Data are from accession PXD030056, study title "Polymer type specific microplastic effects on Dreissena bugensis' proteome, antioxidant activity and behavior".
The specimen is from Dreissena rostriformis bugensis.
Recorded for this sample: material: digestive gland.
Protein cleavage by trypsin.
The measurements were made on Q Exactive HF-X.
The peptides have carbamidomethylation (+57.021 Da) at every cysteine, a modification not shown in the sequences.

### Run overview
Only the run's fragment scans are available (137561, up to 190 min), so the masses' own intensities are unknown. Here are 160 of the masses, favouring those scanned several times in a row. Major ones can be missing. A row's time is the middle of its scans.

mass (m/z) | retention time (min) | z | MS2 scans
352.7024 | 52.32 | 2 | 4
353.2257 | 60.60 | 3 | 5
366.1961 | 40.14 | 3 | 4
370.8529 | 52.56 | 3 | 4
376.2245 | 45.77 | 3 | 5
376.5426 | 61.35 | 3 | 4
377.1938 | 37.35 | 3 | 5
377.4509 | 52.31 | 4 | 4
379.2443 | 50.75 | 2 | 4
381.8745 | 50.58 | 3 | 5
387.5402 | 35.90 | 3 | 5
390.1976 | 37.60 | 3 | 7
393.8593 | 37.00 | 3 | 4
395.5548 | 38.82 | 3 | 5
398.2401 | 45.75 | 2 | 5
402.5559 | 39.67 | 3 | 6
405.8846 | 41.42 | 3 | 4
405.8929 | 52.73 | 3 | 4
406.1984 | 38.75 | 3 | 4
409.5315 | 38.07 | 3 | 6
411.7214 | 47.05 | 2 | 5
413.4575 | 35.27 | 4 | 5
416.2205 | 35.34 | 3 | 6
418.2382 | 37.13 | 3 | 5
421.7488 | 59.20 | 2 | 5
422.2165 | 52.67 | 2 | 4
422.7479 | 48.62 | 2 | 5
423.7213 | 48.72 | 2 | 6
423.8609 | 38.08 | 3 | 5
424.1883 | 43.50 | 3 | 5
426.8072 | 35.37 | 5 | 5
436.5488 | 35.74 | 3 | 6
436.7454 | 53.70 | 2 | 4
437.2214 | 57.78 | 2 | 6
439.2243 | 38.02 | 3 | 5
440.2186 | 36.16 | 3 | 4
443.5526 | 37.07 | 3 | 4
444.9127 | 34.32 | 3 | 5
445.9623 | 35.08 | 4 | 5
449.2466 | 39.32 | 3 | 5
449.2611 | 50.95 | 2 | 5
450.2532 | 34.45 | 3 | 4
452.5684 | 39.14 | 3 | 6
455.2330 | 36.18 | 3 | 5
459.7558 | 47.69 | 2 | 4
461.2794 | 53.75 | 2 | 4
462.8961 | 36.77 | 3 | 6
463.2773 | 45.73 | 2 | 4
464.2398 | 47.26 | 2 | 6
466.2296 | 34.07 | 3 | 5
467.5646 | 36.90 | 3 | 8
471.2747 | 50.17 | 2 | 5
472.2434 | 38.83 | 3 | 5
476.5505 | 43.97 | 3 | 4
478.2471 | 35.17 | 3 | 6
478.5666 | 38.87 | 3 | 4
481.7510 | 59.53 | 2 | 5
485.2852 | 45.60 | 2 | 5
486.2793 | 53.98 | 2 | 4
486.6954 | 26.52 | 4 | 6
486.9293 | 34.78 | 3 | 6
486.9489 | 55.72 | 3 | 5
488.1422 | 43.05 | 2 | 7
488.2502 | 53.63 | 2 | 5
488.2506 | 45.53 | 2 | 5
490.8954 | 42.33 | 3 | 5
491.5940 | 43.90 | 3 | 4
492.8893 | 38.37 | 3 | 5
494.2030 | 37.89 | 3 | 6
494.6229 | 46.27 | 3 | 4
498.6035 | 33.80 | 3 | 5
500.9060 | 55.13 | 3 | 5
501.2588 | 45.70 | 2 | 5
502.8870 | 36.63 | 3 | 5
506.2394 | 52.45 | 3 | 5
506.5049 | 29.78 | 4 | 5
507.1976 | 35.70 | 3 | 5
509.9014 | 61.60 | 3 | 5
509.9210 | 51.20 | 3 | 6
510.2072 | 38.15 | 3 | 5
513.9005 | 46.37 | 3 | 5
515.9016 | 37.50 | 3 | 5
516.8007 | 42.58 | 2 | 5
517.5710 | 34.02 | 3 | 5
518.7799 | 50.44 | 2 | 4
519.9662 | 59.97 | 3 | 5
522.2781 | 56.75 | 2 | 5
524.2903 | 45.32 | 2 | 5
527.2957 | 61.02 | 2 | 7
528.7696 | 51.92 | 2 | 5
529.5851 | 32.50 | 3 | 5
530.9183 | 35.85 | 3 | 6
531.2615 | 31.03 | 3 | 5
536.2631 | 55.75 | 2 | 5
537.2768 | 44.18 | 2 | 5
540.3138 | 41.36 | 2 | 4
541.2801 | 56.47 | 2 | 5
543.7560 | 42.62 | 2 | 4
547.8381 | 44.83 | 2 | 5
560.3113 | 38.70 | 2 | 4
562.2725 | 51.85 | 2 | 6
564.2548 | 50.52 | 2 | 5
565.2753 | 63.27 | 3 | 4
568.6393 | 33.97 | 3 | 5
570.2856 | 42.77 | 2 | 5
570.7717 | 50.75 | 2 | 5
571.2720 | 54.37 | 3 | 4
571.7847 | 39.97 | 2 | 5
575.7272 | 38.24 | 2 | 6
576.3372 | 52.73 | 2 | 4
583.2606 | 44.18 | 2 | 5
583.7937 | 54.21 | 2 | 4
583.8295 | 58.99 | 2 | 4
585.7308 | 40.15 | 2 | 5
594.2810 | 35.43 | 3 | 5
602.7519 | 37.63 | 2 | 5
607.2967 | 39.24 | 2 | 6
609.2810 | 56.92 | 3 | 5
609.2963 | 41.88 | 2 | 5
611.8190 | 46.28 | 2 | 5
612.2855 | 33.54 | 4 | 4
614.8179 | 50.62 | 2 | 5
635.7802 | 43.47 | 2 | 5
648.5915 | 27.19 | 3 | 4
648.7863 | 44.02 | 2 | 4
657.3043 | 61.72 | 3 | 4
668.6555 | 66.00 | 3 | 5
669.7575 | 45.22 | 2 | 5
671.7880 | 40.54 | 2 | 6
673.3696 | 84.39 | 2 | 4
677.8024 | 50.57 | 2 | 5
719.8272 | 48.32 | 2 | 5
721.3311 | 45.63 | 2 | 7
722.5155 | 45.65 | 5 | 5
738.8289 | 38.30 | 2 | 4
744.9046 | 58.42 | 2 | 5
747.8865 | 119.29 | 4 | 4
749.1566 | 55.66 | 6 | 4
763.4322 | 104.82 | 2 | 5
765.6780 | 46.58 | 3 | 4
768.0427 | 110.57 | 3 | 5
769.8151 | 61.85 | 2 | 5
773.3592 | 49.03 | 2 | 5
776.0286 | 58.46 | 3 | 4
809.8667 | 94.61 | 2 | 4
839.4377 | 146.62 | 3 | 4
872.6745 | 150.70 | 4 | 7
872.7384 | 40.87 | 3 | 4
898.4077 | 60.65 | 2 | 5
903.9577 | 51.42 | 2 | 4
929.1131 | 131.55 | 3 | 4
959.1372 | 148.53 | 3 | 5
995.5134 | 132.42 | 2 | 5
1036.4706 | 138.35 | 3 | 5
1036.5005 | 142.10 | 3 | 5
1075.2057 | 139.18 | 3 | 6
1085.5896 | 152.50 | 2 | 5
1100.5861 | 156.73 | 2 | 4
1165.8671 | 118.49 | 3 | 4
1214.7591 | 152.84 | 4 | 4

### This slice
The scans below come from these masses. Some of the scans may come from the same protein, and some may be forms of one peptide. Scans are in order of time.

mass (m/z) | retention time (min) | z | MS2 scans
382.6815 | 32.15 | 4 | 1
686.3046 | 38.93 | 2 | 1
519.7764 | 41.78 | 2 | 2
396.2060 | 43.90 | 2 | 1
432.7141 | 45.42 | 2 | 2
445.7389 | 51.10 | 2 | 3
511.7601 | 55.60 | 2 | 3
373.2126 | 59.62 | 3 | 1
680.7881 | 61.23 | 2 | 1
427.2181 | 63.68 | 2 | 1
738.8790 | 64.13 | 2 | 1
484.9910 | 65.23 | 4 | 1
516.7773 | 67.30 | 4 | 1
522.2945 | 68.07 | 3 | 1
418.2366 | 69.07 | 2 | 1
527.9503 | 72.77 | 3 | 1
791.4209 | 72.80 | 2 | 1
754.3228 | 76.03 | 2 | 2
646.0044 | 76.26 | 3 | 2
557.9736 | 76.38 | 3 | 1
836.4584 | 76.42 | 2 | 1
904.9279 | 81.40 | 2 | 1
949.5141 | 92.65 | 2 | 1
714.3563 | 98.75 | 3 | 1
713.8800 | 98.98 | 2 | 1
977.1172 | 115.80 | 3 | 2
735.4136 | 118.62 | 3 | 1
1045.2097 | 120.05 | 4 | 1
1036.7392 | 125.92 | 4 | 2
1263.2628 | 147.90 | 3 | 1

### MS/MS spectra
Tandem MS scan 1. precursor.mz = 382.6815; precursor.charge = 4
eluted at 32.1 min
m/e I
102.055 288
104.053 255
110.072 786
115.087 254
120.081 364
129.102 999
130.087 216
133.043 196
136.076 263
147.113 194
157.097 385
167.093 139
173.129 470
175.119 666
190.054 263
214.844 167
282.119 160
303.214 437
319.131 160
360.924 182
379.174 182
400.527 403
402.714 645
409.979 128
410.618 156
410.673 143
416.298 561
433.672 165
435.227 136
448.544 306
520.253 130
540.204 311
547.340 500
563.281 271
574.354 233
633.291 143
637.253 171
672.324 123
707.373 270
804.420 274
Fragment ions: y1 +R at 175.119; y2 +K at 303.214; y3 +L at 416.298; y4 +M at 547.340; y5 +C at 707.373; y6 +P at 804.420; y6^2 at 402.714; y9^3 +HEE at 400.527; y11^3 +SG at 448.544; y12^4 +P at 360.924; a2 at 157.097; internal SGH at 282.119; internal PSGH at 379.174; internal PSGHEE at 637.253; Imm-E at 102.055; Imm-M at 104.053; Imm-H at 110.072; Imm-C(cam) at 133.043
Peptide call: SPSGHEEPCMLKR
Posterior probability: 99%
Other contenders: -
Source protein: Uncharacterized protein (DPMN_118122, A0A9D4JN80, Dreissena polymorpha)

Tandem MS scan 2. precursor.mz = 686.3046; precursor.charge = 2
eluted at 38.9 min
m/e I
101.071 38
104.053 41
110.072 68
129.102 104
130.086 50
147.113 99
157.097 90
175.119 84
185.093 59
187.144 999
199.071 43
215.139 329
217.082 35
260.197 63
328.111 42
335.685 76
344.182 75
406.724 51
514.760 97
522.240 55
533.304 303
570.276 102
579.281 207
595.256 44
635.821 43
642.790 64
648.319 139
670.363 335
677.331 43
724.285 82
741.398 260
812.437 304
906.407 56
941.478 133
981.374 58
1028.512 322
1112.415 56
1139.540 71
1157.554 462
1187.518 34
Compared with scan 1, the neutral mass is about 156.10 Da lighter. Shifted by that mass: that scan's y2 to 147.113 (y1 here), y3 to 260.197 (y2 here), y6 to 648.319 (y5 here).
Fragment ions: y1 +K at 147.113; y2 +L at 260.197; y5 +PCM at 648.319; y7 +EE at 906.407; y8^2 +H at 522.240; y10 +SG at 1187.518; y11^2 +P at 642.790; b2 +SP at 185.093; b7 at 724.285; b9 +PC at 981.374; b10 +M at 1112.415; y1-H2O at 129.102; y1-NH3 at 130.086; a2 at 157.097; Imm-M at 104.053; Imm-H at 110.072
Peptide call: SPSGHEEPCMLK
Posterior probability: 99%
Other contenders: -
Source protein: Uncharacterized protein (DPMN_118122, A0A9D4JN80, Dreissena polymorpha)
Probable co-eluting peptide: TIESEAAHGTVTR, 2+, precursor 686.35. Ions: y1 at 175.119; b2 at 215.139; b3 at 344.182; y5 at 533.304; y6 at 670.363; y7 at 741.398; y8 at 812.437; y9 at 941.478; y10 at 1028.512; y11 at 1157.554

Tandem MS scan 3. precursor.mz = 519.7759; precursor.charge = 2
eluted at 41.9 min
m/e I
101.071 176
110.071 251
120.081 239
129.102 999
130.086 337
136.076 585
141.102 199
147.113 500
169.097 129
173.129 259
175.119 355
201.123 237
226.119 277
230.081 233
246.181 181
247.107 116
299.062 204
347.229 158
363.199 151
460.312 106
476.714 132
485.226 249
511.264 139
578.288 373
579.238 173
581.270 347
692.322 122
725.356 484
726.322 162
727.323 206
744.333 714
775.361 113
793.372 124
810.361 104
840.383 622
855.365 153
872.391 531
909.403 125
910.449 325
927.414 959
Fragment ions: y1 +K at 147.113; y2 +V at 246.181; y3 +T at 347.229; y4 +I at 460.312; y8 at 910.449; b5 at 579.238; b6 +I at 692.322; b7 +T at 793.372; y1-H2O at 129.102; y1-NH3 at 130.086; b2-NH3 at 169.097; b7-H2O at 775.361; parent-NH3^2 at 511.264; Imm-Y at 136.076
Peptide call: KGDYDITVK
Posterior probability: 99%
Other contenders: -
Source protein: Uncharacterized protein (DPMN_118122, A0A9D4JN80, Dreissena polymorpha)
Probable co-eluting peptide: APQYSMTSR, 2+, precursor 520.74. Ions: y1 at 175.119; y3 at 363.199; y5 at 581.270; y6 at 744.333; y7 at 872.391

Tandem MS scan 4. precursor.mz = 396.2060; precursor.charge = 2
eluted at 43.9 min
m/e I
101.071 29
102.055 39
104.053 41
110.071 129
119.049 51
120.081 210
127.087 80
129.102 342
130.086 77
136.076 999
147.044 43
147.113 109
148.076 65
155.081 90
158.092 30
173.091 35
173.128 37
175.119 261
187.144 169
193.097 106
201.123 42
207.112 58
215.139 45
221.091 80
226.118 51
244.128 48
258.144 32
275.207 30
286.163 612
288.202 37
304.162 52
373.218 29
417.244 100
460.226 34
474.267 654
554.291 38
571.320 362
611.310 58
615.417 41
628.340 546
Fragment ions: y1 +R at 175.119; y2 +E at 304.162; y3 +L at 417.244; y4 +G at 474.267; y5 +P at 571.320; y5^2 at 286.163; y6 +G at 628.340; b2 +YG at 221.091; y1-NH3 at 158.092; y5-NH3 at 554.291; y6-NH3 at 611.310; a2 at 193.097; internal GP-CO at 127.087; internal GP at 155.081; Imm-E at 102.055; Imm-Y at 136.076
Peptide call: YGPGLER
Posterior probability: 99%
Other contenders: -
Source protein: Uncharacterized protein (DPMN_118122, A0A9D4JN80, Dreissena polymorpha)

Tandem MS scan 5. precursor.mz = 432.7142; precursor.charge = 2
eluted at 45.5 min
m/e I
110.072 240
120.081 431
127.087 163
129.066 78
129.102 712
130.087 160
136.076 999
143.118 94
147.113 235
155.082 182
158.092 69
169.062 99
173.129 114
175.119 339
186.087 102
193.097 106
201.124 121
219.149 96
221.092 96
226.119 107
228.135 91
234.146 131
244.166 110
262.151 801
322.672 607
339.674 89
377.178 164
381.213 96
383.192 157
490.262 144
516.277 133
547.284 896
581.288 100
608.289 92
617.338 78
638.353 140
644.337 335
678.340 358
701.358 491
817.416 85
Fragment ions: y1 +R at 175.119; y2 +S at 262.151; y3 +D at 377.178; y4 +L at 490.262; y5 +G at 547.284; y6 +P at 644.337; y6^2 at 322.672; y7 +G at 701.358; b2 +YG at 221.092; y1-NH3 at 158.092; a2 at 193.097; internal GP-CO at 127.087; internal GP at 155.082; internal PGLD at 383.192; Imm-Y at 136.076
Peptide call: YGPGLDSR
Posterior probability: 99%
Other contenders: -
Source protein: Uncharacterized protein (DPMN_118122, A0A9D4JN80, Dreissena polymorpha)

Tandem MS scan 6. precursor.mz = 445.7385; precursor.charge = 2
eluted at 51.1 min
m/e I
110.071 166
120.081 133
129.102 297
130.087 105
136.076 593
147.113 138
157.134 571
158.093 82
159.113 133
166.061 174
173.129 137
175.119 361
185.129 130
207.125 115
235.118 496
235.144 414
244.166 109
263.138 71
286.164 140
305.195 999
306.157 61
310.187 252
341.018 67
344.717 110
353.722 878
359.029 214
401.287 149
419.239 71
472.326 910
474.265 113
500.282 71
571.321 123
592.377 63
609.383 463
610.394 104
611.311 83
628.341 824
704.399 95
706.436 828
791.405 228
Against scan 4, the neutral mass is about 99.06 Da heavier. Recurring here: scan 4's y1, y4, y5, y5^2 and y6.
Fragment ions: y1 +R at 175.119; y4 +GLE at 474.265; y5 +P at 571.321; y5^2 at 286.164; y6 +G at 628.341; y7 +Y at 791.405; b2 +VY at 263.138; y1-NH3 at 158.093; y6-NH3 at 611.311; a2 at 235.144; Imm-Y at 136.076
Peptide call: VYGPGLER
Posterior probability: 99%
Other contenders: -
Source protein: Uncharacterized protein (DPMN_118122, A0A9D4JN80, Dreissena polymorpha)

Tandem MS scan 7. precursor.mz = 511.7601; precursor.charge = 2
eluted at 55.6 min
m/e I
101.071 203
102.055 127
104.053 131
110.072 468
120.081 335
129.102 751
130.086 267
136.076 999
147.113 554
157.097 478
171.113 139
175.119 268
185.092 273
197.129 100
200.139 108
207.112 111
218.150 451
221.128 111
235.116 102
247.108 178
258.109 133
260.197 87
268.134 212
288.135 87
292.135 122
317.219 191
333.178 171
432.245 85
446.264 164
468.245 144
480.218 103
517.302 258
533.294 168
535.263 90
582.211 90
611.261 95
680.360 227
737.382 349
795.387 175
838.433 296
Fragment ions: y1 +K at 147.113; y2 +A at 218.150; y3 +D at 333.178; y4 +V at 432.245; y5 +T at 533.294; y6 +F at 680.360; y7 +G at 737.382; y8 +T at 838.433; y9^2 +P at 468.245; b2 +SP at 185.092; y1-H2O at 129.102; y1-NH3 at 130.086; y2-H2O at 200.139; a2 at 157.097; Imm-F at 120.081
Peptide call: SPTGFTVDAK
Posterior probability: 99%
Other contenders: -
Source protein: Uncharacterized protein (DPMN_118122, A0A9D4JN80, Dreissena polymorpha)

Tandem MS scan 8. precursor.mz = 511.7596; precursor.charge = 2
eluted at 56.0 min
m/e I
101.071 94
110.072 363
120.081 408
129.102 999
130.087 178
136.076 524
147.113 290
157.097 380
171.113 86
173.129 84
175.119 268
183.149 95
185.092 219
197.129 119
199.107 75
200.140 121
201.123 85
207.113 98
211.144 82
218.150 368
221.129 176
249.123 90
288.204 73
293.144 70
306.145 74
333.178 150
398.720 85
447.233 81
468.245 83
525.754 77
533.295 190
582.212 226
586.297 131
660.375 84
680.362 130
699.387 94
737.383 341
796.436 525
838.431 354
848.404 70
The same precursor as scan 7 and at about the same time. The peaks in common include scan 7's y1, y2, y3, y5, y6, y7, y8 and y9^2.
Fragment ions: y1 +K at 147.113; y2 +A at 218.150; y3 +D at 333.178; y5 +TV at 533.295; y6 +F at 680.362; y7 +G at 737.383; y8 +T at 838.431; y9^2 +P at 468.245; b2 +SP at 185.092; y1-H2O at 129.102; y1-NH3 at 130.087; y2-H2O at 200.140; y2-NH3 at 201.123; a2 at 157.097; internal TGF at 306.145; Imm-F at 120.081
Peptide call: SPTGFTVDAK
Posterior probability: 99%
Other contenders: -
Source protein: Uncharacterized protein (DPMN_118122, A0A9D4JN80, Dreissena polymorpha)

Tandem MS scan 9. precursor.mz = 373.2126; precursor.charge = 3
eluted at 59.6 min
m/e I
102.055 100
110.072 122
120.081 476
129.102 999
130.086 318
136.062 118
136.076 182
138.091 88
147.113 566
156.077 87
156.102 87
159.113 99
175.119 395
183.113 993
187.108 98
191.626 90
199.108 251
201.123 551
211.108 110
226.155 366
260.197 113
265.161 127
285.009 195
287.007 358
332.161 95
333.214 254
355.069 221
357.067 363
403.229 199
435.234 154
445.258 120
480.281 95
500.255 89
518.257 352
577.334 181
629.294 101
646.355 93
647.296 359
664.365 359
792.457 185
Fragment ions: y1 +K at 147.113; y3 +SV at 333.214; y4 +F at 480.281; y5 +P at 577.334; y6 +S at 664.365; y7 +K at 792.457; y8^2 +P at 445.258; y1-H2O at 129.102; y1-NH3 at 130.086; y6-H2O at 646.355; b2-H2O at 211.108; a1 at 102.055; a2 at 201.123; internal SPF at 332.161; Imm-F at 120.081
Peptide call: EVPKSPFSVK
Posterior probability: 99%
Other contenders: -
Source protein: Uncharacterized protein (DPMN_118122, A0A9D4JN80, Dreissena polymorpha)

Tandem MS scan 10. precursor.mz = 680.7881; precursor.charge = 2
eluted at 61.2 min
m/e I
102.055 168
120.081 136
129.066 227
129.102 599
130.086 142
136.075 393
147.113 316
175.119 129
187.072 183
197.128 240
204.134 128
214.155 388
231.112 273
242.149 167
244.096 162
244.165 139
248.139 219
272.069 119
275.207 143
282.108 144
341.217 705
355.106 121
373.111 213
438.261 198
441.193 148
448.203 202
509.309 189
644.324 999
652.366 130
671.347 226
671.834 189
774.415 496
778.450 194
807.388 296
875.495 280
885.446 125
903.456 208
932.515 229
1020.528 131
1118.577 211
Fragment ions: y1 +K at 147.113; y2 +G at 204.134; y4 +DE at 448.203; y6 +PV at 644.324; y7 +Y at 807.388; y1-H2O at 129.102; y1-NH3 at 130.086; b2-H2O at 272.069; a1 at 102.055; Imm-Y at 136.075
Peptide call: ECTYYPVDEGK
Posterior probability: 99%
Other contenders: -
Source protein: Uncharacterized protein (DPMN_118122, A0A9D4JN80, Dreissena polymorpha)

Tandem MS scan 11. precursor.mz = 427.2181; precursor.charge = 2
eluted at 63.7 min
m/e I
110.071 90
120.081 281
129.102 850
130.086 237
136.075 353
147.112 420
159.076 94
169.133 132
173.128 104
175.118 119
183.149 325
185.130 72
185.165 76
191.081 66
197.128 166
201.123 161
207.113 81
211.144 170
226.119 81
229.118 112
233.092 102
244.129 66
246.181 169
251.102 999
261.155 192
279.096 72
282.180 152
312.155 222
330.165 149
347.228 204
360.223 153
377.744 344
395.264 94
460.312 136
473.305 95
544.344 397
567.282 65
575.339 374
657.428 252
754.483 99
Compared with scan 3, this peptide measures about 185.12 Da lighter. The peaks in common include that scan's y1, y2, y3 and y4.
Fragment ions: y1 +K at 147.112; y2 +V at 246.181; y3 +T at 347.228; y4 +I at 460.312; y5 +D at 575.339; b2 +DY at 279.096; y1-H2O at 129.102; y1-NH3 at 130.086; a2 at 251.102; internal DIT-H2O at 312.155; internal DIT at 330.165; Imm-Y at 136.075
Peptide call: DYDITVK
Posterior probability: 99%
Other contenders: -
Source protein: Uncharacterized protein (DPMN_118122, A0A9D4JN80, Dreissena polymorpha)

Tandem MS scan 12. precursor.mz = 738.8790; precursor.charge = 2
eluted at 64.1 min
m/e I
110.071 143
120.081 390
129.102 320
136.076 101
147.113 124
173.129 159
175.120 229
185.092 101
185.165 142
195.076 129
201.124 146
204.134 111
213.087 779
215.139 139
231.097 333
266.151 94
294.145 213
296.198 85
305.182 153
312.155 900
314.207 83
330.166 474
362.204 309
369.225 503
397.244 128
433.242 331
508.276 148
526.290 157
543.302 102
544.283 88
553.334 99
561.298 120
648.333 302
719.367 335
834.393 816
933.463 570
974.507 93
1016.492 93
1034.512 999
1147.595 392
Fragment ions: y1 +K at 147.113; y2 +G at 204.134; y3 +T at 305.182; y4 +G at 362.204; y5 +A at 433.242; y6 +Q at 561.298; y7 +S at 648.333; y8 +A at 719.367; y9 +D at 834.393; y10 +V at 933.463; y11 +T at 1034.512; y12 +I at 1147.595; b2 +ET at 231.097; b3 +V at 330.166; y1-H2O at 129.102; y11-H2O at 1016.492; b2-H2O at 213.087; b3-H2O at 312.155; b5-H2O at 526.290; internal TV-CO at 173.129; internal TV at 201.124; internal IT at 215.139; internal TVI-H2O at 296.198; internal TVI at 314.207
Peptide call: ETVITVDASQAGTGK
Posterior probability: 99%
Other contenders: -
Source protein: Uncharacterized protein (DPMN_118122, A0A9D4JN80, Dreissena polymorpha)

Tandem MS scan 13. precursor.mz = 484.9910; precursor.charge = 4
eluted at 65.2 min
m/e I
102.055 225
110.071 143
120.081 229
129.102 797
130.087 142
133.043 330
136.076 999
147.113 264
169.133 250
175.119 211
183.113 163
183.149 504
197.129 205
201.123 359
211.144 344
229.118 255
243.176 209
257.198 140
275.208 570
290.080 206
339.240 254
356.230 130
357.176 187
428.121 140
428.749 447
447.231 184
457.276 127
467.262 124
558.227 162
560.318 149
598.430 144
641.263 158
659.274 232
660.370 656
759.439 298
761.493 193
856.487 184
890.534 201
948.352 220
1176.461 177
Fragment ions: y1 +K at 147.113; y2 +K at 275.208; y4^2 +PI at 243.176; y5 +I at 598.430; y6 +Y at 761.493; y7 +E at 890.534; b5 at 558.227; b6 +T at 659.274; b8 +CE at 948.352; b10 +VE at 1176.461; y1-H2O at 129.102; y1-NH3 at 130.087; y2-H2O at 257.198; b6-H2O at 641.263; internal PIK at 339.240; Imm-E at 102.055; Imm-C(cam) at 133.043; Imm-Y at 136.076
Peptide call: DNRDGTCEVEYIPIKK
Posterior probability: 99%
Other contenders: -
Source protein: Uncharacterized protein (DPMN_118122, A0A9D4JN80, Dreissena polymorpha)

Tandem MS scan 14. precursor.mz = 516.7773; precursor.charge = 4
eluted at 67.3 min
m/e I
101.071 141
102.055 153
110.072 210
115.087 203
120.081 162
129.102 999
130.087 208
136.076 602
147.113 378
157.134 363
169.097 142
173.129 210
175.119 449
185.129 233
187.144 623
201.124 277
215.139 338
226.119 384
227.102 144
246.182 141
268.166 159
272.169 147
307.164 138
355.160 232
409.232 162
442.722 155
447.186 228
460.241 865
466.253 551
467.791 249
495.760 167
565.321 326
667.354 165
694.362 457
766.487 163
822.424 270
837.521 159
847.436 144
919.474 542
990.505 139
Fragment ions: y1 +R at 175.119; y3 +PH at 409.232; y4 +G at 466.253; y5 +V at 565.321; y6 +E at 694.362; y7 +Q at 822.424; y8 +P at 919.474; y8^2 at 460.241; y8^3 at 307.164; y9 +A at 990.505; y9^2 at 495.760; internal LA-CO at 157.134; internal AP at 169.097; internal LA at 185.129; internal TL-CO at 187.144; internal TL at 215.139; internal PQ at 226.119; internal PE at 227.102; internal PQE at 355.160; internal PEGY at 447.186; Imm-Q at 101.071; Imm-E at 102.055; Imm-H at 110.072; Imm-Y at 136.076
Peptide call: KIPEGYTATLAPQEVGPHR
Posterior probability: 90%
Other contenders: -
Source protein: Uncharacterized protein (DPMN_118122, A0A9D4JN80, Dreissena polymorpha)

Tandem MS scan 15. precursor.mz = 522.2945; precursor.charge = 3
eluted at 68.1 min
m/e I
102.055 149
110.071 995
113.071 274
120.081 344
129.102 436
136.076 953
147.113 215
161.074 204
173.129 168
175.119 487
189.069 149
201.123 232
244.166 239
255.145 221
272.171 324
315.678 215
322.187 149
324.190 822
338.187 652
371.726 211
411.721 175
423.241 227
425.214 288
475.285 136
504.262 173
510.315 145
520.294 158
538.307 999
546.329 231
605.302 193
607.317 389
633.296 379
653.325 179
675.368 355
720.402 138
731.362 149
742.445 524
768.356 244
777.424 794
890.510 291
Fragment ions: y1 +R at 175.119; y2 +P at 272.171; y5 +SFT at 607.317; y6 +I at 720.402; y7 +G at 777.424; y8 +L at 890.510; b5 at 538.307; b6 +H at 675.368; b6^2 at 338.187; b8^2 +LG at 423.241; y2-NH3 at 255.145; a5 at 510.315; internal IS-CO at 173.129; internal IS at 201.123; Imm-H at 110.071; Imm-F at 120.081
Peptide call: RLPNGHLGISFTPR
Posterior probability: 99%
Other contenders: -
Source protein: Uncharacterized protein (DPMN_118122, A0A9D4JN80, Dreissena polymorpha)
Probable co-eluting peptide: TRDPYYDDLYSR, 3+, precursor 521.91. Ions: y3 at 425.214; b5 at 633.296; y5 at 653.325; y6 at 768.356

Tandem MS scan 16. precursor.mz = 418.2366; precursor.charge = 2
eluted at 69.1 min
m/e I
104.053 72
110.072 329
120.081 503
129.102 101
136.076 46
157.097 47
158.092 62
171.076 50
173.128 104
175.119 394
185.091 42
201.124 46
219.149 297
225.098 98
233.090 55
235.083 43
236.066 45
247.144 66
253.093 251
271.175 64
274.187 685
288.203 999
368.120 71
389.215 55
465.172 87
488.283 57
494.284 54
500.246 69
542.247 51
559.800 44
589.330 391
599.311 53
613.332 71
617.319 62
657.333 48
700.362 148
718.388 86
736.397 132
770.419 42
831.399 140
Fragment ions: y1 +R at 175.119; y2 +V at 274.187; y3 +D at 389.215; y4 +V at 488.283; y5 +T at 589.330; y6 +F at 736.397; b2 +VF at 247.144; y1-NH3 at 158.092; y6-H2O at 718.388; a2 at 219.149; internal TV-CO at 173.128; internal TV at 201.124; Imm-F at 120.081
Peptide call: VFTVDVR
Posterior probability: 99%
Other contenders: -
Source protein: Uncharacterized protein (DPMN_118122, A0A9D4JN80, Dreissena polymorpha)

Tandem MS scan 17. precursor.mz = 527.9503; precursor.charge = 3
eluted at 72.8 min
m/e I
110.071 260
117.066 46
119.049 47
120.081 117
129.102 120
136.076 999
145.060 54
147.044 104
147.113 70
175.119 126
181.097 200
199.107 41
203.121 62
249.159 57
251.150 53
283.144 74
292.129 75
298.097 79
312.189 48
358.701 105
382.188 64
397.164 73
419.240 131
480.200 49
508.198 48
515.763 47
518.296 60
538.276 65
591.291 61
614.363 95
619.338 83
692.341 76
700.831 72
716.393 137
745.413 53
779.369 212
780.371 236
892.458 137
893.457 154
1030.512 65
Fragment ions: y1 +K at 147.113; y5 at 518.296; y6 +T at 619.338; y7 +P at 716.393; y7^2 at 358.701; b2 +GS at 145.060; y1-H2O at 129.102; a2 at 117.066; Imm-F at 120.081
Peptide call: GSPFN[Ammonia-loss]VPIAPTVNASK
Posterior probability: 35%
Other contenders: -
Source protein: Uncharacterized protein (DPMN_118122, A0A9D4JN80, Dreissena polymorpha), if the peptide is right

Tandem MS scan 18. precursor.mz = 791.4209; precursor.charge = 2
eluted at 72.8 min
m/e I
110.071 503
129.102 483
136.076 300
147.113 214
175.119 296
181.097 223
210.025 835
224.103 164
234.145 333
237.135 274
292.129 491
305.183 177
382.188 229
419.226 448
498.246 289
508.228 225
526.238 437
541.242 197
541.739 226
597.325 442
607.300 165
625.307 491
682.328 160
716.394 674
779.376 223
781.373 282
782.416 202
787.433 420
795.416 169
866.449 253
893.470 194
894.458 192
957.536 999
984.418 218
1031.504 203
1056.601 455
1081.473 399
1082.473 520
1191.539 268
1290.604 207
Fragment ions: y1 +K at 147.113; y2 +S at 234.145; y3 +A at 305.183; y4 +N at 419.226; y7 +PTV at 716.394; y8 +A at 787.433; y12^2 at 597.325; b7 at 682.328; b8 +I at 795.416; b9 +A at 866.449; y1-H2O at 129.102; b3-H2O at 224.103; parent-H2O^2 at 782.416
Peptide call: GSPFN[Ammonia-loss]VPIAPTVNASK
Posterior probability: 70%
Other contenders: -
Source protein: Uncharacterized protein (DPMN_118122, A0A9D4JN80, Dreissena polymorpha), if the peptide is right

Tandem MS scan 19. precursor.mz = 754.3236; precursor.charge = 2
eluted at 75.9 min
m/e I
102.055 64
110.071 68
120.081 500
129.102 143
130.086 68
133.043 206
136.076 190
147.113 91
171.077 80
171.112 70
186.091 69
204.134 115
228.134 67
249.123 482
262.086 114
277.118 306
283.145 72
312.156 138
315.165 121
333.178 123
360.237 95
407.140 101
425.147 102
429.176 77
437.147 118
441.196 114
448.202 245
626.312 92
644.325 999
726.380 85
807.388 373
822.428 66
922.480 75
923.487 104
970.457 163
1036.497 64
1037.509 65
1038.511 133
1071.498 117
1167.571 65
Against scan 10, this peptide measures about 147.07 Da heavier. Shared peaks include that scan's y1, y2, y4, y6 and y7.
Fragment ions: y1 +K at 147.113; y2 +G at 204.134; y3 +E at 333.178; y4 +D at 448.202; y6 +PV at 644.325; y7 +Y at 807.388; y8 +Y at 970.457; y9 +T at 1071.498; b2 +FE at 277.118; b3 +C at 437.147; y1-H2O at 129.102; y1-NH3 at 130.086; y3-H2O at 315.165; y6-H2O at 626.312; a2 at 249.123; internal CT at 262.086; internal PVD at 312.156; internal CTY-H2O at 407.140; internal CTY at 425.147; internal PVDE at 441.196; Imm-E at 102.055; Imm-F at 120.081; Imm-C(cam) at 133.043; Imm-Y at 136.076
Peptide call: FECTYYPVDEGK
Posterior probability: 99%
Other contenders: -
Source protein: Uncharacterized protein (DPMN_118122, A0A9D4JN80, Dreissena polymorpha)

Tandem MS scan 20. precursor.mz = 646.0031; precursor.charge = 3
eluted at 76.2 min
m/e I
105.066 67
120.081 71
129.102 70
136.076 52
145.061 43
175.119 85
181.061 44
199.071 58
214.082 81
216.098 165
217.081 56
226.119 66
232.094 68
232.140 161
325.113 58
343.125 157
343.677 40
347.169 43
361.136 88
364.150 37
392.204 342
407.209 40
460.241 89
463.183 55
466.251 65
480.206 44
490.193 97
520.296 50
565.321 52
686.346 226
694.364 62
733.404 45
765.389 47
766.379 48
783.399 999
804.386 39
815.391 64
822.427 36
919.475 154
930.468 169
Against scan 14, the neutral mass is about 128.09 Da lighter. Recurring here: scan 14's y1, y4, y5, y6, y7, y8 and y8^2.
Fragment ions: y1 +R at 175.119; y4 +GPH at 466.251; y5 +V at 565.321; y6 +E at 694.364; y7 +Q at 822.427; y8 +P at 919.475; y8^2 at 460.241; y3-NH3 at 392.204; b8-H2O at 815.391; Imm-Y at 136.076
Peptide call: IPEGYTATLAPQEVGPHR
Posterior probability: 90%
Other contenders: -
Source protein: Uncharacterized protein (DPMN_118122, A0A9D4JN80, Dreissena polymorpha)

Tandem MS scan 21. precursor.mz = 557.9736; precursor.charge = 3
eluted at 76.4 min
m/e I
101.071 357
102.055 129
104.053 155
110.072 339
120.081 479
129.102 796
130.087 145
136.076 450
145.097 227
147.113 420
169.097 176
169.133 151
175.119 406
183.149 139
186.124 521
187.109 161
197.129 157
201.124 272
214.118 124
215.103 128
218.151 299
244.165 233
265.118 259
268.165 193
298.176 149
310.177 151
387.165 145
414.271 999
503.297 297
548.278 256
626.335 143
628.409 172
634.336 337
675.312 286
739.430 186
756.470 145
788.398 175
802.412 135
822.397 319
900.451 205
Fragment ions: y1 +K at 147.113; y2 +A at 218.151; y4 +PV at 414.271; y6 +TI at 628.409; y7 +Q at 756.470; b6 at 675.312; b7 +L at 788.398; y1-H2O at 129.102; y1-NH3 at 130.087; y2-NH3 at 201.124; y7-NH3 at 739.430; internal PVA at 268.165; Imm-Q at 101.071
Peptide call: CKITDGLQQTIPVAK
Posterior probability: 99%
Other contenders: -
Source protein: Uncharacterized protein (DPMN_118122, A0A9D4JN80, Dreissena polymorpha)

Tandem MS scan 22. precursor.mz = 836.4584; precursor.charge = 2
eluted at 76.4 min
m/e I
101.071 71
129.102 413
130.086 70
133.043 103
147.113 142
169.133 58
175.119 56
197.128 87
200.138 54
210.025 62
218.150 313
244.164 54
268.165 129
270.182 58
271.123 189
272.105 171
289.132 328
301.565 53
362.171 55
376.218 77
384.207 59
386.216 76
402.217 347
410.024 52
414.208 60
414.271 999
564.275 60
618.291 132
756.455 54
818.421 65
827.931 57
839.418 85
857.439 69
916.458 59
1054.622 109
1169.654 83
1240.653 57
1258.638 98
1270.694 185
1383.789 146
The same neutral mass as scan 21, in a different charge state and at about the same time. The peaks in common include that scan's y1, y2, y4 and y7.
Fragment ions: y1 +K at 147.113; y2 +A at 218.150; y4 +PV at 414.271; y7 +QTI at 756.455; y10 +GLQ at 1054.622; y11 +D at 1169.654; y12 +T at 1270.694; y13 +I at 1383.789; b2 +CK at 289.132; b3 +I at 402.217; b5 +TD at 618.291; b8 +GLQ at 916.458; b11 +QTI at 1258.638; y1-H2O at 129.102; y1-NH3 at 130.086; y2-H2O at 200.138; b2-H2O at 271.123; b2-NH3 at 272.105; b3-H2O at 384.207; b10-H2O^2 at 564.275; b11-H2O at 1240.653; a1 at 133.043; parent-NH3^2 at 827.931; internal PV-CO at 169.133; internal PV at 197.128; internal PVA at 268.165; Imm-Q at 101.071
Peptide call: CKITDGLQQTIPVAK
Posterior probability: 99%
Other contenders: -
Source protein: Uncharacterized protein (DPMN_118122, A0A9D4JN80, Dreissena polymorpha)

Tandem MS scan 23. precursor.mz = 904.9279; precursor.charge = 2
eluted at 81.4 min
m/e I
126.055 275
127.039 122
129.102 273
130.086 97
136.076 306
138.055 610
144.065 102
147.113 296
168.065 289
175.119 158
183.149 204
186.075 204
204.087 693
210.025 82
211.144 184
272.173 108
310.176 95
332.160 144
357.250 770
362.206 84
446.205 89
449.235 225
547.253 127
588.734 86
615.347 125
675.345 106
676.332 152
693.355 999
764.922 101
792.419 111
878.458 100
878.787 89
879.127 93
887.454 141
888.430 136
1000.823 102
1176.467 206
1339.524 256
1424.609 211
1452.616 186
Fragment ions: y1 +K at 147.113; y3 +PI at 357.250; b10 at 1176.467; b10^2 at 588.734; b11 +Y at 1339.524; b12 +I at 1452.616; y1-H2O at 129.102; y1-NH3 at 130.086; a12 at 1424.609; Imm-Y at 136.076
Peptide call: DNRDGTCEVEYIPIK
Posterior probability: 90%
Other contenders: -
Source protein: Uncharacterized protein (DPMN_118122, A0A9D4JN80, Dreissena polymorpha)

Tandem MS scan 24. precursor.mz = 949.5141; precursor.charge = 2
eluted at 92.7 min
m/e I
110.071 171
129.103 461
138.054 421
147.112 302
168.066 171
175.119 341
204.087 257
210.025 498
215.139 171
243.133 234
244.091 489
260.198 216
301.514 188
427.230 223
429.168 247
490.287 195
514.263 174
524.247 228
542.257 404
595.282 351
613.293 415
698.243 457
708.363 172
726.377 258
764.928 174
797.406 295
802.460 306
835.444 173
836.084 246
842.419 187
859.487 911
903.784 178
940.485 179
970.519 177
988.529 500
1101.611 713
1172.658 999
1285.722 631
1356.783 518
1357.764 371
Fragment ions: y1 +K at 147.112; y2 +I at 260.198; y4 +TE at 490.287; y7 +PSK at 802.460; y8 +G at 859.487; y9 +E at 988.529; y10 +I at 1101.611; y11 +A at 1172.658; y12 +L at 1285.722; y13 +A at 1356.783; b3 +DAG at 244.091; b6 +AGG at 429.168; b7 +L at 542.257; b8 +A at 613.293; b9 +L at 726.377; b10 +A at 797.406; y1-H2O at 129.103; y9-H2O at 970.519; b7-H2O at 524.247; b8-H2O at 595.282; b9-H2O at 708.363; a7 at 514.263; internal IE-CO at 215.139; internal IE at 243.133
Peptide call: DAGAGGLALAIEGPSKTEIK
Posterior probability: 99%
Other contenders: -
Source protein: Uncharacterized protein (DPMN_118122, A0A9D4JN80, Dreissena polymorpha)

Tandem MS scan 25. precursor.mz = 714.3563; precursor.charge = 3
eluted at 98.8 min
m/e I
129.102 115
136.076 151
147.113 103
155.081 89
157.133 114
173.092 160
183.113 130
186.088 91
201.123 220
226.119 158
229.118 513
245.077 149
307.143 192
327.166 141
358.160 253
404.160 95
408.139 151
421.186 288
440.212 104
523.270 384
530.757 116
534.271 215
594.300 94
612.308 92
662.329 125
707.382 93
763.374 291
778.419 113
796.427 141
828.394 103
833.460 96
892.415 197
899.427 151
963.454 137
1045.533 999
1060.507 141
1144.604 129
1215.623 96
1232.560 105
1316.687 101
Fragment ions: y1 +K at 147.113; y2 +C at 307.143; y3 +N at 421.186; y4 +I at 534.271; y5 +Q at 662.329; y6 +T at 763.374; y7 +E at 892.415; y8 +A at 963.454; y9 +P at 1060.507; y9^2 at 530.757; y11 +DG at 1232.560; b3 +GAG at 186.088; b8 at 612.308; b10 +LA at 796.427; y1-H2O at 129.102; y3-NH3 at 404.160; b8-H2O at 594.300; b9-H2O at 707.382; b10-H2O at 778.419; internal GP at 155.081; internal ID-CO at 201.123; internal GPA at 226.119; internal ID at 229.118
Peptide call: GAGQGGLALAIDGPAETQINCK
Posterior probability: 99%
Other contenders: -
Source protein: Uncharacterized protein (DPMN_118122, A0A9D4JN80, Dreissena polymorpha)

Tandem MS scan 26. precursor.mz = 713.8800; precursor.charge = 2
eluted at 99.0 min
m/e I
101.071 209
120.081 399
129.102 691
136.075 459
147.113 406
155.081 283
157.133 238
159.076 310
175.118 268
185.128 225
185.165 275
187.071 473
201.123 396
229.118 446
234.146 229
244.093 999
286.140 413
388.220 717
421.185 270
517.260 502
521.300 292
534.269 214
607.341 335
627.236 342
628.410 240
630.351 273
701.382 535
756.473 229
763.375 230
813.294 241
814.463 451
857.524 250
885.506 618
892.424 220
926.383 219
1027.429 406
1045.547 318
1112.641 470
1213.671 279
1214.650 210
Compared with scan 24, this peptide measures about 471.27 Da lighter. The peaks in common include scan 24's b3 and y1. Shifted by that mass: that scan's y8 to 388.220 (y4 here), y9 to 517.260 (y5 here), y10 to 630.351 (y6 here), y11 to 701.382 (y7 here), y12 to 814.463 (y8 here).
Fragment ions: y1 +K at 147.113; y2 +S at 234.146; y4 +GP at 388.220; y5 +E at 517.260; y6 +I at 630.351; y7 +A at 701.382; y8 +L at 814.463; y9 +A at 885.506; y12 +GGL at 1112.641; b2 +DA at 187.071; b3 +G at 244.093; y1-H2O at 129.102; a2 at 159.076; internal GP at 155.081; internal LA-CO at 157.133; internal LA at 185.128
Peptide call: DAGAGGLALAIEGPSK
Posterior probability: 99%
Other contenders: -
Source protein: Uncharacterized protein (DPMN_118122, A0A9D4JN80, Dreissena polymorpha)

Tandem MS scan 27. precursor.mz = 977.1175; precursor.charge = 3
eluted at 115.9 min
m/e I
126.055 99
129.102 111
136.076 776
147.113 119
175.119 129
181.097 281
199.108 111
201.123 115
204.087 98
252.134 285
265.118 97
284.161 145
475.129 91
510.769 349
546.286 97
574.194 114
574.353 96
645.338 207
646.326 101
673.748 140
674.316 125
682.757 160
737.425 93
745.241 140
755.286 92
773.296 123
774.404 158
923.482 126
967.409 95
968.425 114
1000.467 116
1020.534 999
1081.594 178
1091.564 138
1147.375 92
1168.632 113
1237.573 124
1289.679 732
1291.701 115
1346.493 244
Fragment ions: y1 +K at 147.113; y5 at 574.353; y6 +Y at 737.425; y8 +GE at 923.482; y9 +P at 1020.534; y9^2 at 510.769; y10 +A at 1091.564; y10^2 at 546.286; y12 +PT at 1289.679; y12^2 at 645.338; b6 at 745.241; b12^2 at 682.757; y1-H2O at 129.102; y14-H2O^2 at 774.404; b10-NH3 at 1147.375; b10-NH3^2 at 574.194; b12-H2O at 1346.493; b12-H2O^2 at 673.748; b13-H2O^2 at 755.286; internal PT-H2O at 181.097; internal PT at 199.108; internal TV at 201.123; internal TY at 265.118; internal PGEYNI at 674.316; Imm-Y at 136.076
Peptide call: CKDN[Ammonia-loss]EDGTCTVTYLPTAPGEYNITVK
Posterior probability: 35%
Other contenders: -
Source protein: Uncharacterized protein (DPMN_118122, A0A9D4JN80, Dreissena polymorpha), if the peptide is right

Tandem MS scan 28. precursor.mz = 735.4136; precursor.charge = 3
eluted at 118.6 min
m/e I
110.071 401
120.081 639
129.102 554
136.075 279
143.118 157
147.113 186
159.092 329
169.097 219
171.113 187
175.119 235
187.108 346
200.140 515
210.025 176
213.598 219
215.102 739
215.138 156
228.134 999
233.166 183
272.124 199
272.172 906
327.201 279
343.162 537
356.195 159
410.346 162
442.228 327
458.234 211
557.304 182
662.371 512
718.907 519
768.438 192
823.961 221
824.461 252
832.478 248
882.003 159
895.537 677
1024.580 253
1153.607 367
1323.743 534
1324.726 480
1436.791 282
Fragment ions: y1 +R at 175.119; y2 +P at 272.172; y4 +GE at 458.234; y5 +V at 557.304; y8 +PIK at 895.537; y9 +E at 1024.580; y10 +E at 1153.607; y12 +GL at 1323.743; y12^2 at 662.371; y13 +L at 1436.791; y13^2 at 718.907; y15^2 +QV at 832.478; y16^2 +V at 882.003; b2 +VD at 215.102; b5 +VGA at 442.228; b8 +VQV at 768.438; b16^2 at 824.461; y15-NH3^2 at 823.961; a2 at 187.108; internal AV-CO at 143.118; internal AV at 171.113; internal VQ-CO at 200.140; internal VQ at 228.134; internal DVG at 272.124; internal VQV at 327.201; internal DVGA at 343.162; internal GAVQ at 356.195
Peptide call: VDVGAVQVLGLEEPIKVGEPR
Posterior probability: 99%
Other contenders: -
Source protein: Uncharacterized protein (DPMN_118122, A0A9D4JN80, Dreissena polymorpha)

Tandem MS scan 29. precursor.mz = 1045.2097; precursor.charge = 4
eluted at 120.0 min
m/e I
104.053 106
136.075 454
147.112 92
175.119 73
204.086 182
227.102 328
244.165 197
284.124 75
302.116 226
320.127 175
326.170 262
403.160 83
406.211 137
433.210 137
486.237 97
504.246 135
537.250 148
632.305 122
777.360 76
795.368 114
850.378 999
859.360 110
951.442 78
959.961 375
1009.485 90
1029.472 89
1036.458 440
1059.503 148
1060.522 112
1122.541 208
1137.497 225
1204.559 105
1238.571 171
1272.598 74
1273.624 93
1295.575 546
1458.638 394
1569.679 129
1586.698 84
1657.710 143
Fragment ions: y1 +K at 147.112; y2 +P at 244.165; y9 at 1059.503; y11 +NV at 1272.598; y17^2 at 959.961; y18^2 +V at 1009.485; y20^2 +PE at 1122.541; b3 +IEC at 403.160; b7 at 859.360; y17-NH3^2 at 951.442; internal PGE at 284.124; internal PEV at 326.170; Imm-Y at 136.075
Peptide call: IECVDNQDGTCDVTYYPEVPGEYSINVTYADEHVPK as its M+1 isotope
Posterior probability: 65%
Other contenders: IECVDN[Deamidated]QDGTCDVTYYPEVPGEYSINVTYADEHVPK, 20%
Either deamidation, or the instrument picked a heavier isotope.
Source protein: Uncharacterized protein (DPMN_118122, A0A9D4JN80, Dreissena polymorpha)

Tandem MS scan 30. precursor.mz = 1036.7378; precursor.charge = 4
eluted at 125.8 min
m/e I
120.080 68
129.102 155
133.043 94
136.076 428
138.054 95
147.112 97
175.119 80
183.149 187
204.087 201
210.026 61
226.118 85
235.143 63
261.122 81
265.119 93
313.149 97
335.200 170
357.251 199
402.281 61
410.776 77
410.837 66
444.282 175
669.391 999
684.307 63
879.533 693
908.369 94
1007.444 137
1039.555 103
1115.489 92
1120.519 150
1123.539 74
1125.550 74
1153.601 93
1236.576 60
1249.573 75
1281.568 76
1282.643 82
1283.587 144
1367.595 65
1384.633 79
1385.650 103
Fragment ions: y1 +K at 147.112; y3 +PI at 357.251; y4 +S at 444.282; y6 +PQ at 669.391; y6^2 at 335.200; y8 +PI at 879.533; y9 +C at 1039.555; y10 +N at 1153.601; y11 +E at 1282.643; b5^2 at 265.119; b8 +TYD at 908.369; b9 +V at 1007.444; b10 +L at 1120.519; b11 +Y at 1283.587; b12 +T at 1384.633; y1-H2O at 129.102; b12-NH3 at 1367.595; b12-NH3^2 at 684.307; internal PQ at 226.118; internal PY at 261.122; internal PNT at 313.149; Imm-C(cam) at 133.043; Imm-Y at 136.076
Peptide call: NNKDGTYDVLYTPYEQGPNTIDVTYENCPIPQSPIK
Posterior probability: 90%
Other contenders: -
Source protein: Uncharacterized protein (DPMN_118122, A0A9D4JN80, Dreissena polymorpha)

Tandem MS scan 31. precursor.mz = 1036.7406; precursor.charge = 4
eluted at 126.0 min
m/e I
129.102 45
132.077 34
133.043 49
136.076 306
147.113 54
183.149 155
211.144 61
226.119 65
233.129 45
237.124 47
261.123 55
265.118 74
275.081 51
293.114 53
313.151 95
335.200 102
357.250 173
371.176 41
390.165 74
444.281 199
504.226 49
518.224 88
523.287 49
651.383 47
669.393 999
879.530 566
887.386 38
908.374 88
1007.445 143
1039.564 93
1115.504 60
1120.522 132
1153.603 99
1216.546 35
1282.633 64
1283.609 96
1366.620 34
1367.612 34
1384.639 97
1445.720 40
Same precursor as scan 30 and at about the same time. Recurring here: scan 30's y3, y4, y6, y6^2, y8, y9, y10 and y11.
Fragment ions: y1 +K at 147.113; y3 +PI at 357.250; y4 +S at 444.281; y6 +PQ at 669.393; y6^2 at 335.200; y8 +PI at 879.530; y9 +C at 1039.564; y10 +N at 1153.603; y11 +E at 1282.633; y12 +Y at 1445.720; b5^2 at 265.118; b8 +TYD at 908.374; b9 +V at 1007.445; b9^2 at 504.226; b10 +L at 1120.522; b12 +YT at 1384.639; y1-H2O at 129.102; y6-H2O at 651.383; b12-H2O at 1366.620; b12-NH3 at 1367.612; internal PI-CO at 183.149; internal PI at 211.144; internal PQ at 226.119; internal PY-CO at 233.129; internal PY at 261.123; internal NC at 275.081; internal YE at 293.114; internal PNT at 313.151; internal CPI at 371.176; internal PYE at 390.165; internal PYEQ at 518.224; internal PIPQS at 523.287; Imm-C(cam) at 133.043; Imm-Y at 136.076
Peptide call: NNKDGTYDVLYTPYEQGPNTIDVTYENCPIPQSPIK
Posterior probability: 90%
Other contenders: -
Source protein: Uncharacterized protein (DPMN_118122, A0A9D4JN80, Dreissena polymorpha)

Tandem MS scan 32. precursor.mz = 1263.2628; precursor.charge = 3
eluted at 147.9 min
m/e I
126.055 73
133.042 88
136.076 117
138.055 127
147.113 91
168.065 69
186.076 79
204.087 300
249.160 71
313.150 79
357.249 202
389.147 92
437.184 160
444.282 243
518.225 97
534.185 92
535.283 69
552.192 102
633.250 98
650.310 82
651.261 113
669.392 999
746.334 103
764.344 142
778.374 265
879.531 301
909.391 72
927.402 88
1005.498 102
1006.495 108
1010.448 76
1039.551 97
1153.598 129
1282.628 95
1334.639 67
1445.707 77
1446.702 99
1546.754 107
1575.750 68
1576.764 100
Against scan 30, this peptide measures about 356.16 Da lighter. Shared peaks include scan 30's y1, y3, y4, y6, y8, y9 and y10.
Fragment ions: y1 +K at 147.113; y3 +PI at 357.249; y4 +S at 444.282; y6 +PQ at 669.392; y8 +PI at 879.531; y9 +C at 1039.551; y10 +N at 1153.598; y12 +YE at 1445.707; y13 +T at 1546.754; b5 at 552.192; b6 +V at 651.261; b7 +L at 764.344; b8 +Y at 927.402; b5-H2O at 534.185; b6-H2O at 633.250; b7-H2O at 746.334; b8-H2O at 909.391; b9-H2O at 1010.448; internal PNT at 313.150; internal PYEQ at 518.225; Imm-C(cam) at 133.042; Imm-Y at 136.076; y12 M+1 at 1446.702
Peptide call: DGTYDVLYTPYEQGPNTIDVTYENCPIPQSPIK
Posterior probability: 90%
Other contenders: -
Source protein: Uncharacterized protein (DPMN_118122, A0A9D4JN80, Dreissena polymorpha)

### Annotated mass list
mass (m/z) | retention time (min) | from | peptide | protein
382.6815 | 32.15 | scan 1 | SPSGHEEPCMLKR | Uncharacterized protein (A0A9D4JN80)
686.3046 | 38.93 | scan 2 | SPSGHEEPCMLK | Uncharacterized protein (A0A9D4JN80)
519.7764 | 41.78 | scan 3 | KGDYDITVK | Uncharacterized protein (A0A9D4JN80)
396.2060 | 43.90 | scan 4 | YGPGLER | Uncharacterized protein (A0A9D4JN80)
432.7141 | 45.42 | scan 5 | YGPGLDSR | Uncharacterized protein (A0A9D4JN80)
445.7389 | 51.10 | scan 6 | VYGPGLER | Uncharacterized protein (A0A9D4JN80)
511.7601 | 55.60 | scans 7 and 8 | SPTGFTVDAK | Uncharacterized protein (A0A9D4JN80)
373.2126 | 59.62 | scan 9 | EVPKSPFSVK | Uncharacterized protein (A0A9D4JN80)
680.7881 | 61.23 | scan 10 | ECTYYPVDEGK | Uncharacterized protein (A0A9D4JN80)
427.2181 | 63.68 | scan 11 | DYDITVK | Uncharacterized protein (A0A9D4JN80)
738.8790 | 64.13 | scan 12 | ETVITVDASQAGTGK | Uncharacterized protein (A0A9D4JN80)
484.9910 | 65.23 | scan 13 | DNRDGTCEVEYIPIKK | Uncharacterized protein (A0A9D4JN80)
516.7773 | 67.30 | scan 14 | KIPEGYTATLAPQEVGPHR | Uncharacterized protein (A0A9D4JN80)
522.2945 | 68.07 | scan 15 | RLPNGHLGISFTPR | Uncharacterized protein (A0A9D4JN80)
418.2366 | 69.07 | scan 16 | VFTVDVR | Uncharacterized protein (A0A9D4JN80)
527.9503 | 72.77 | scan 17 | GSPFN[Ammonia-loss]VPIAPTVNASK (only a guess) | Uncharacterized protein (A0A9D4JN80), if the peptide is right
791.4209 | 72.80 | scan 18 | GSPFN[Ammonia-loss]VPIAPTVNASK (uncertain) | Uncharacterized protein (A0A9D4JN80), if the peptide is right
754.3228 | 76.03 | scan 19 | FECTYYPVDEGK | Uncharacterized protein (A0A9D4JN80)
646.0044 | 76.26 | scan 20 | IPEGYTATLAPQEVGPHR | Uncharacterized protein (A0A9D4JN80)
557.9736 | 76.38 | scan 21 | CKITDGLQQTIPVAK | Uncharacterized protein (A0A9D4JN80)
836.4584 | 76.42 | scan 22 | CKITDGLQQTIPVAK | Uncharacterized protein (A0A9D4JN80)
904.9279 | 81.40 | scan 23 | DNRDGTCEVEYIPIK | Uncharacterized protein (A0A9D4JN80)
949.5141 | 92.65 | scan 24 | DAGAGGLALAIEGPSKTEIK | Uncharacterized protein (A0A9D4JN80)
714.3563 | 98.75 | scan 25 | GAGQGGLALAIDGPAETQINCK | Uncharacterized protein (A0A9D4JN80)
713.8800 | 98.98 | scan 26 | DAGAGGLALAIEGPSK | Uncharacterized protein (A0A9D4JN80)
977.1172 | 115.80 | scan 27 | CKDN[Ammonia-loss]EDGTCTVTYLPTAPGEYNITVK (only a guess) | Uncharacterized protein (A0A9D4JN80), if the peptide is right
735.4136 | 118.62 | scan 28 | VDVGAVQVLGLEEPIKVGEPR | Uncharacterized protein (A0A9D4JN80)
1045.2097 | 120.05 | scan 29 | IECVDNQDGTCDVTYYPEVPGEYSINVTYADEHVPK as its M+1 isotope (uncertain) | Uncharacterized protein (A0A9D4JN80)
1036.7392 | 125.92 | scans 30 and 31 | NNKDGTYDVLYTPYEQGPNTIDVTYENCPIPQSPIK | Uncharacterized protein (A0A9D4JN80)
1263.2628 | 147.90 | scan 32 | DGTYDVLYTPYEQGPNTIDVTYENCPIPQSPIK | Uncharacterized protein (A0A9D4JN80)

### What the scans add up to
- Scans 1, 2, 3, 4, 5, 6, 7, 8, 9, 10, 11, 12, 13, 14, 15, 16, 19, 20, 21, 22, 23, 24, 25, 26, 28, 29, 30, 31 and 32: 26 peptides of Uncharacterized protein (DPMN_118122, A0A9D4JN80, Dreissena polymorpha). These scans cover residues 2196-2216, 2250-2268, 2372-2381, 2435-2470, 2490-2497, 2503-2512, 2540-2575, 2604-2656, 2683-2690, 2736-2747, 2874-2903, 3087-3106 and 3182-3207 of its 3838 residues. Scans 17, 18 and 27 may belong here too.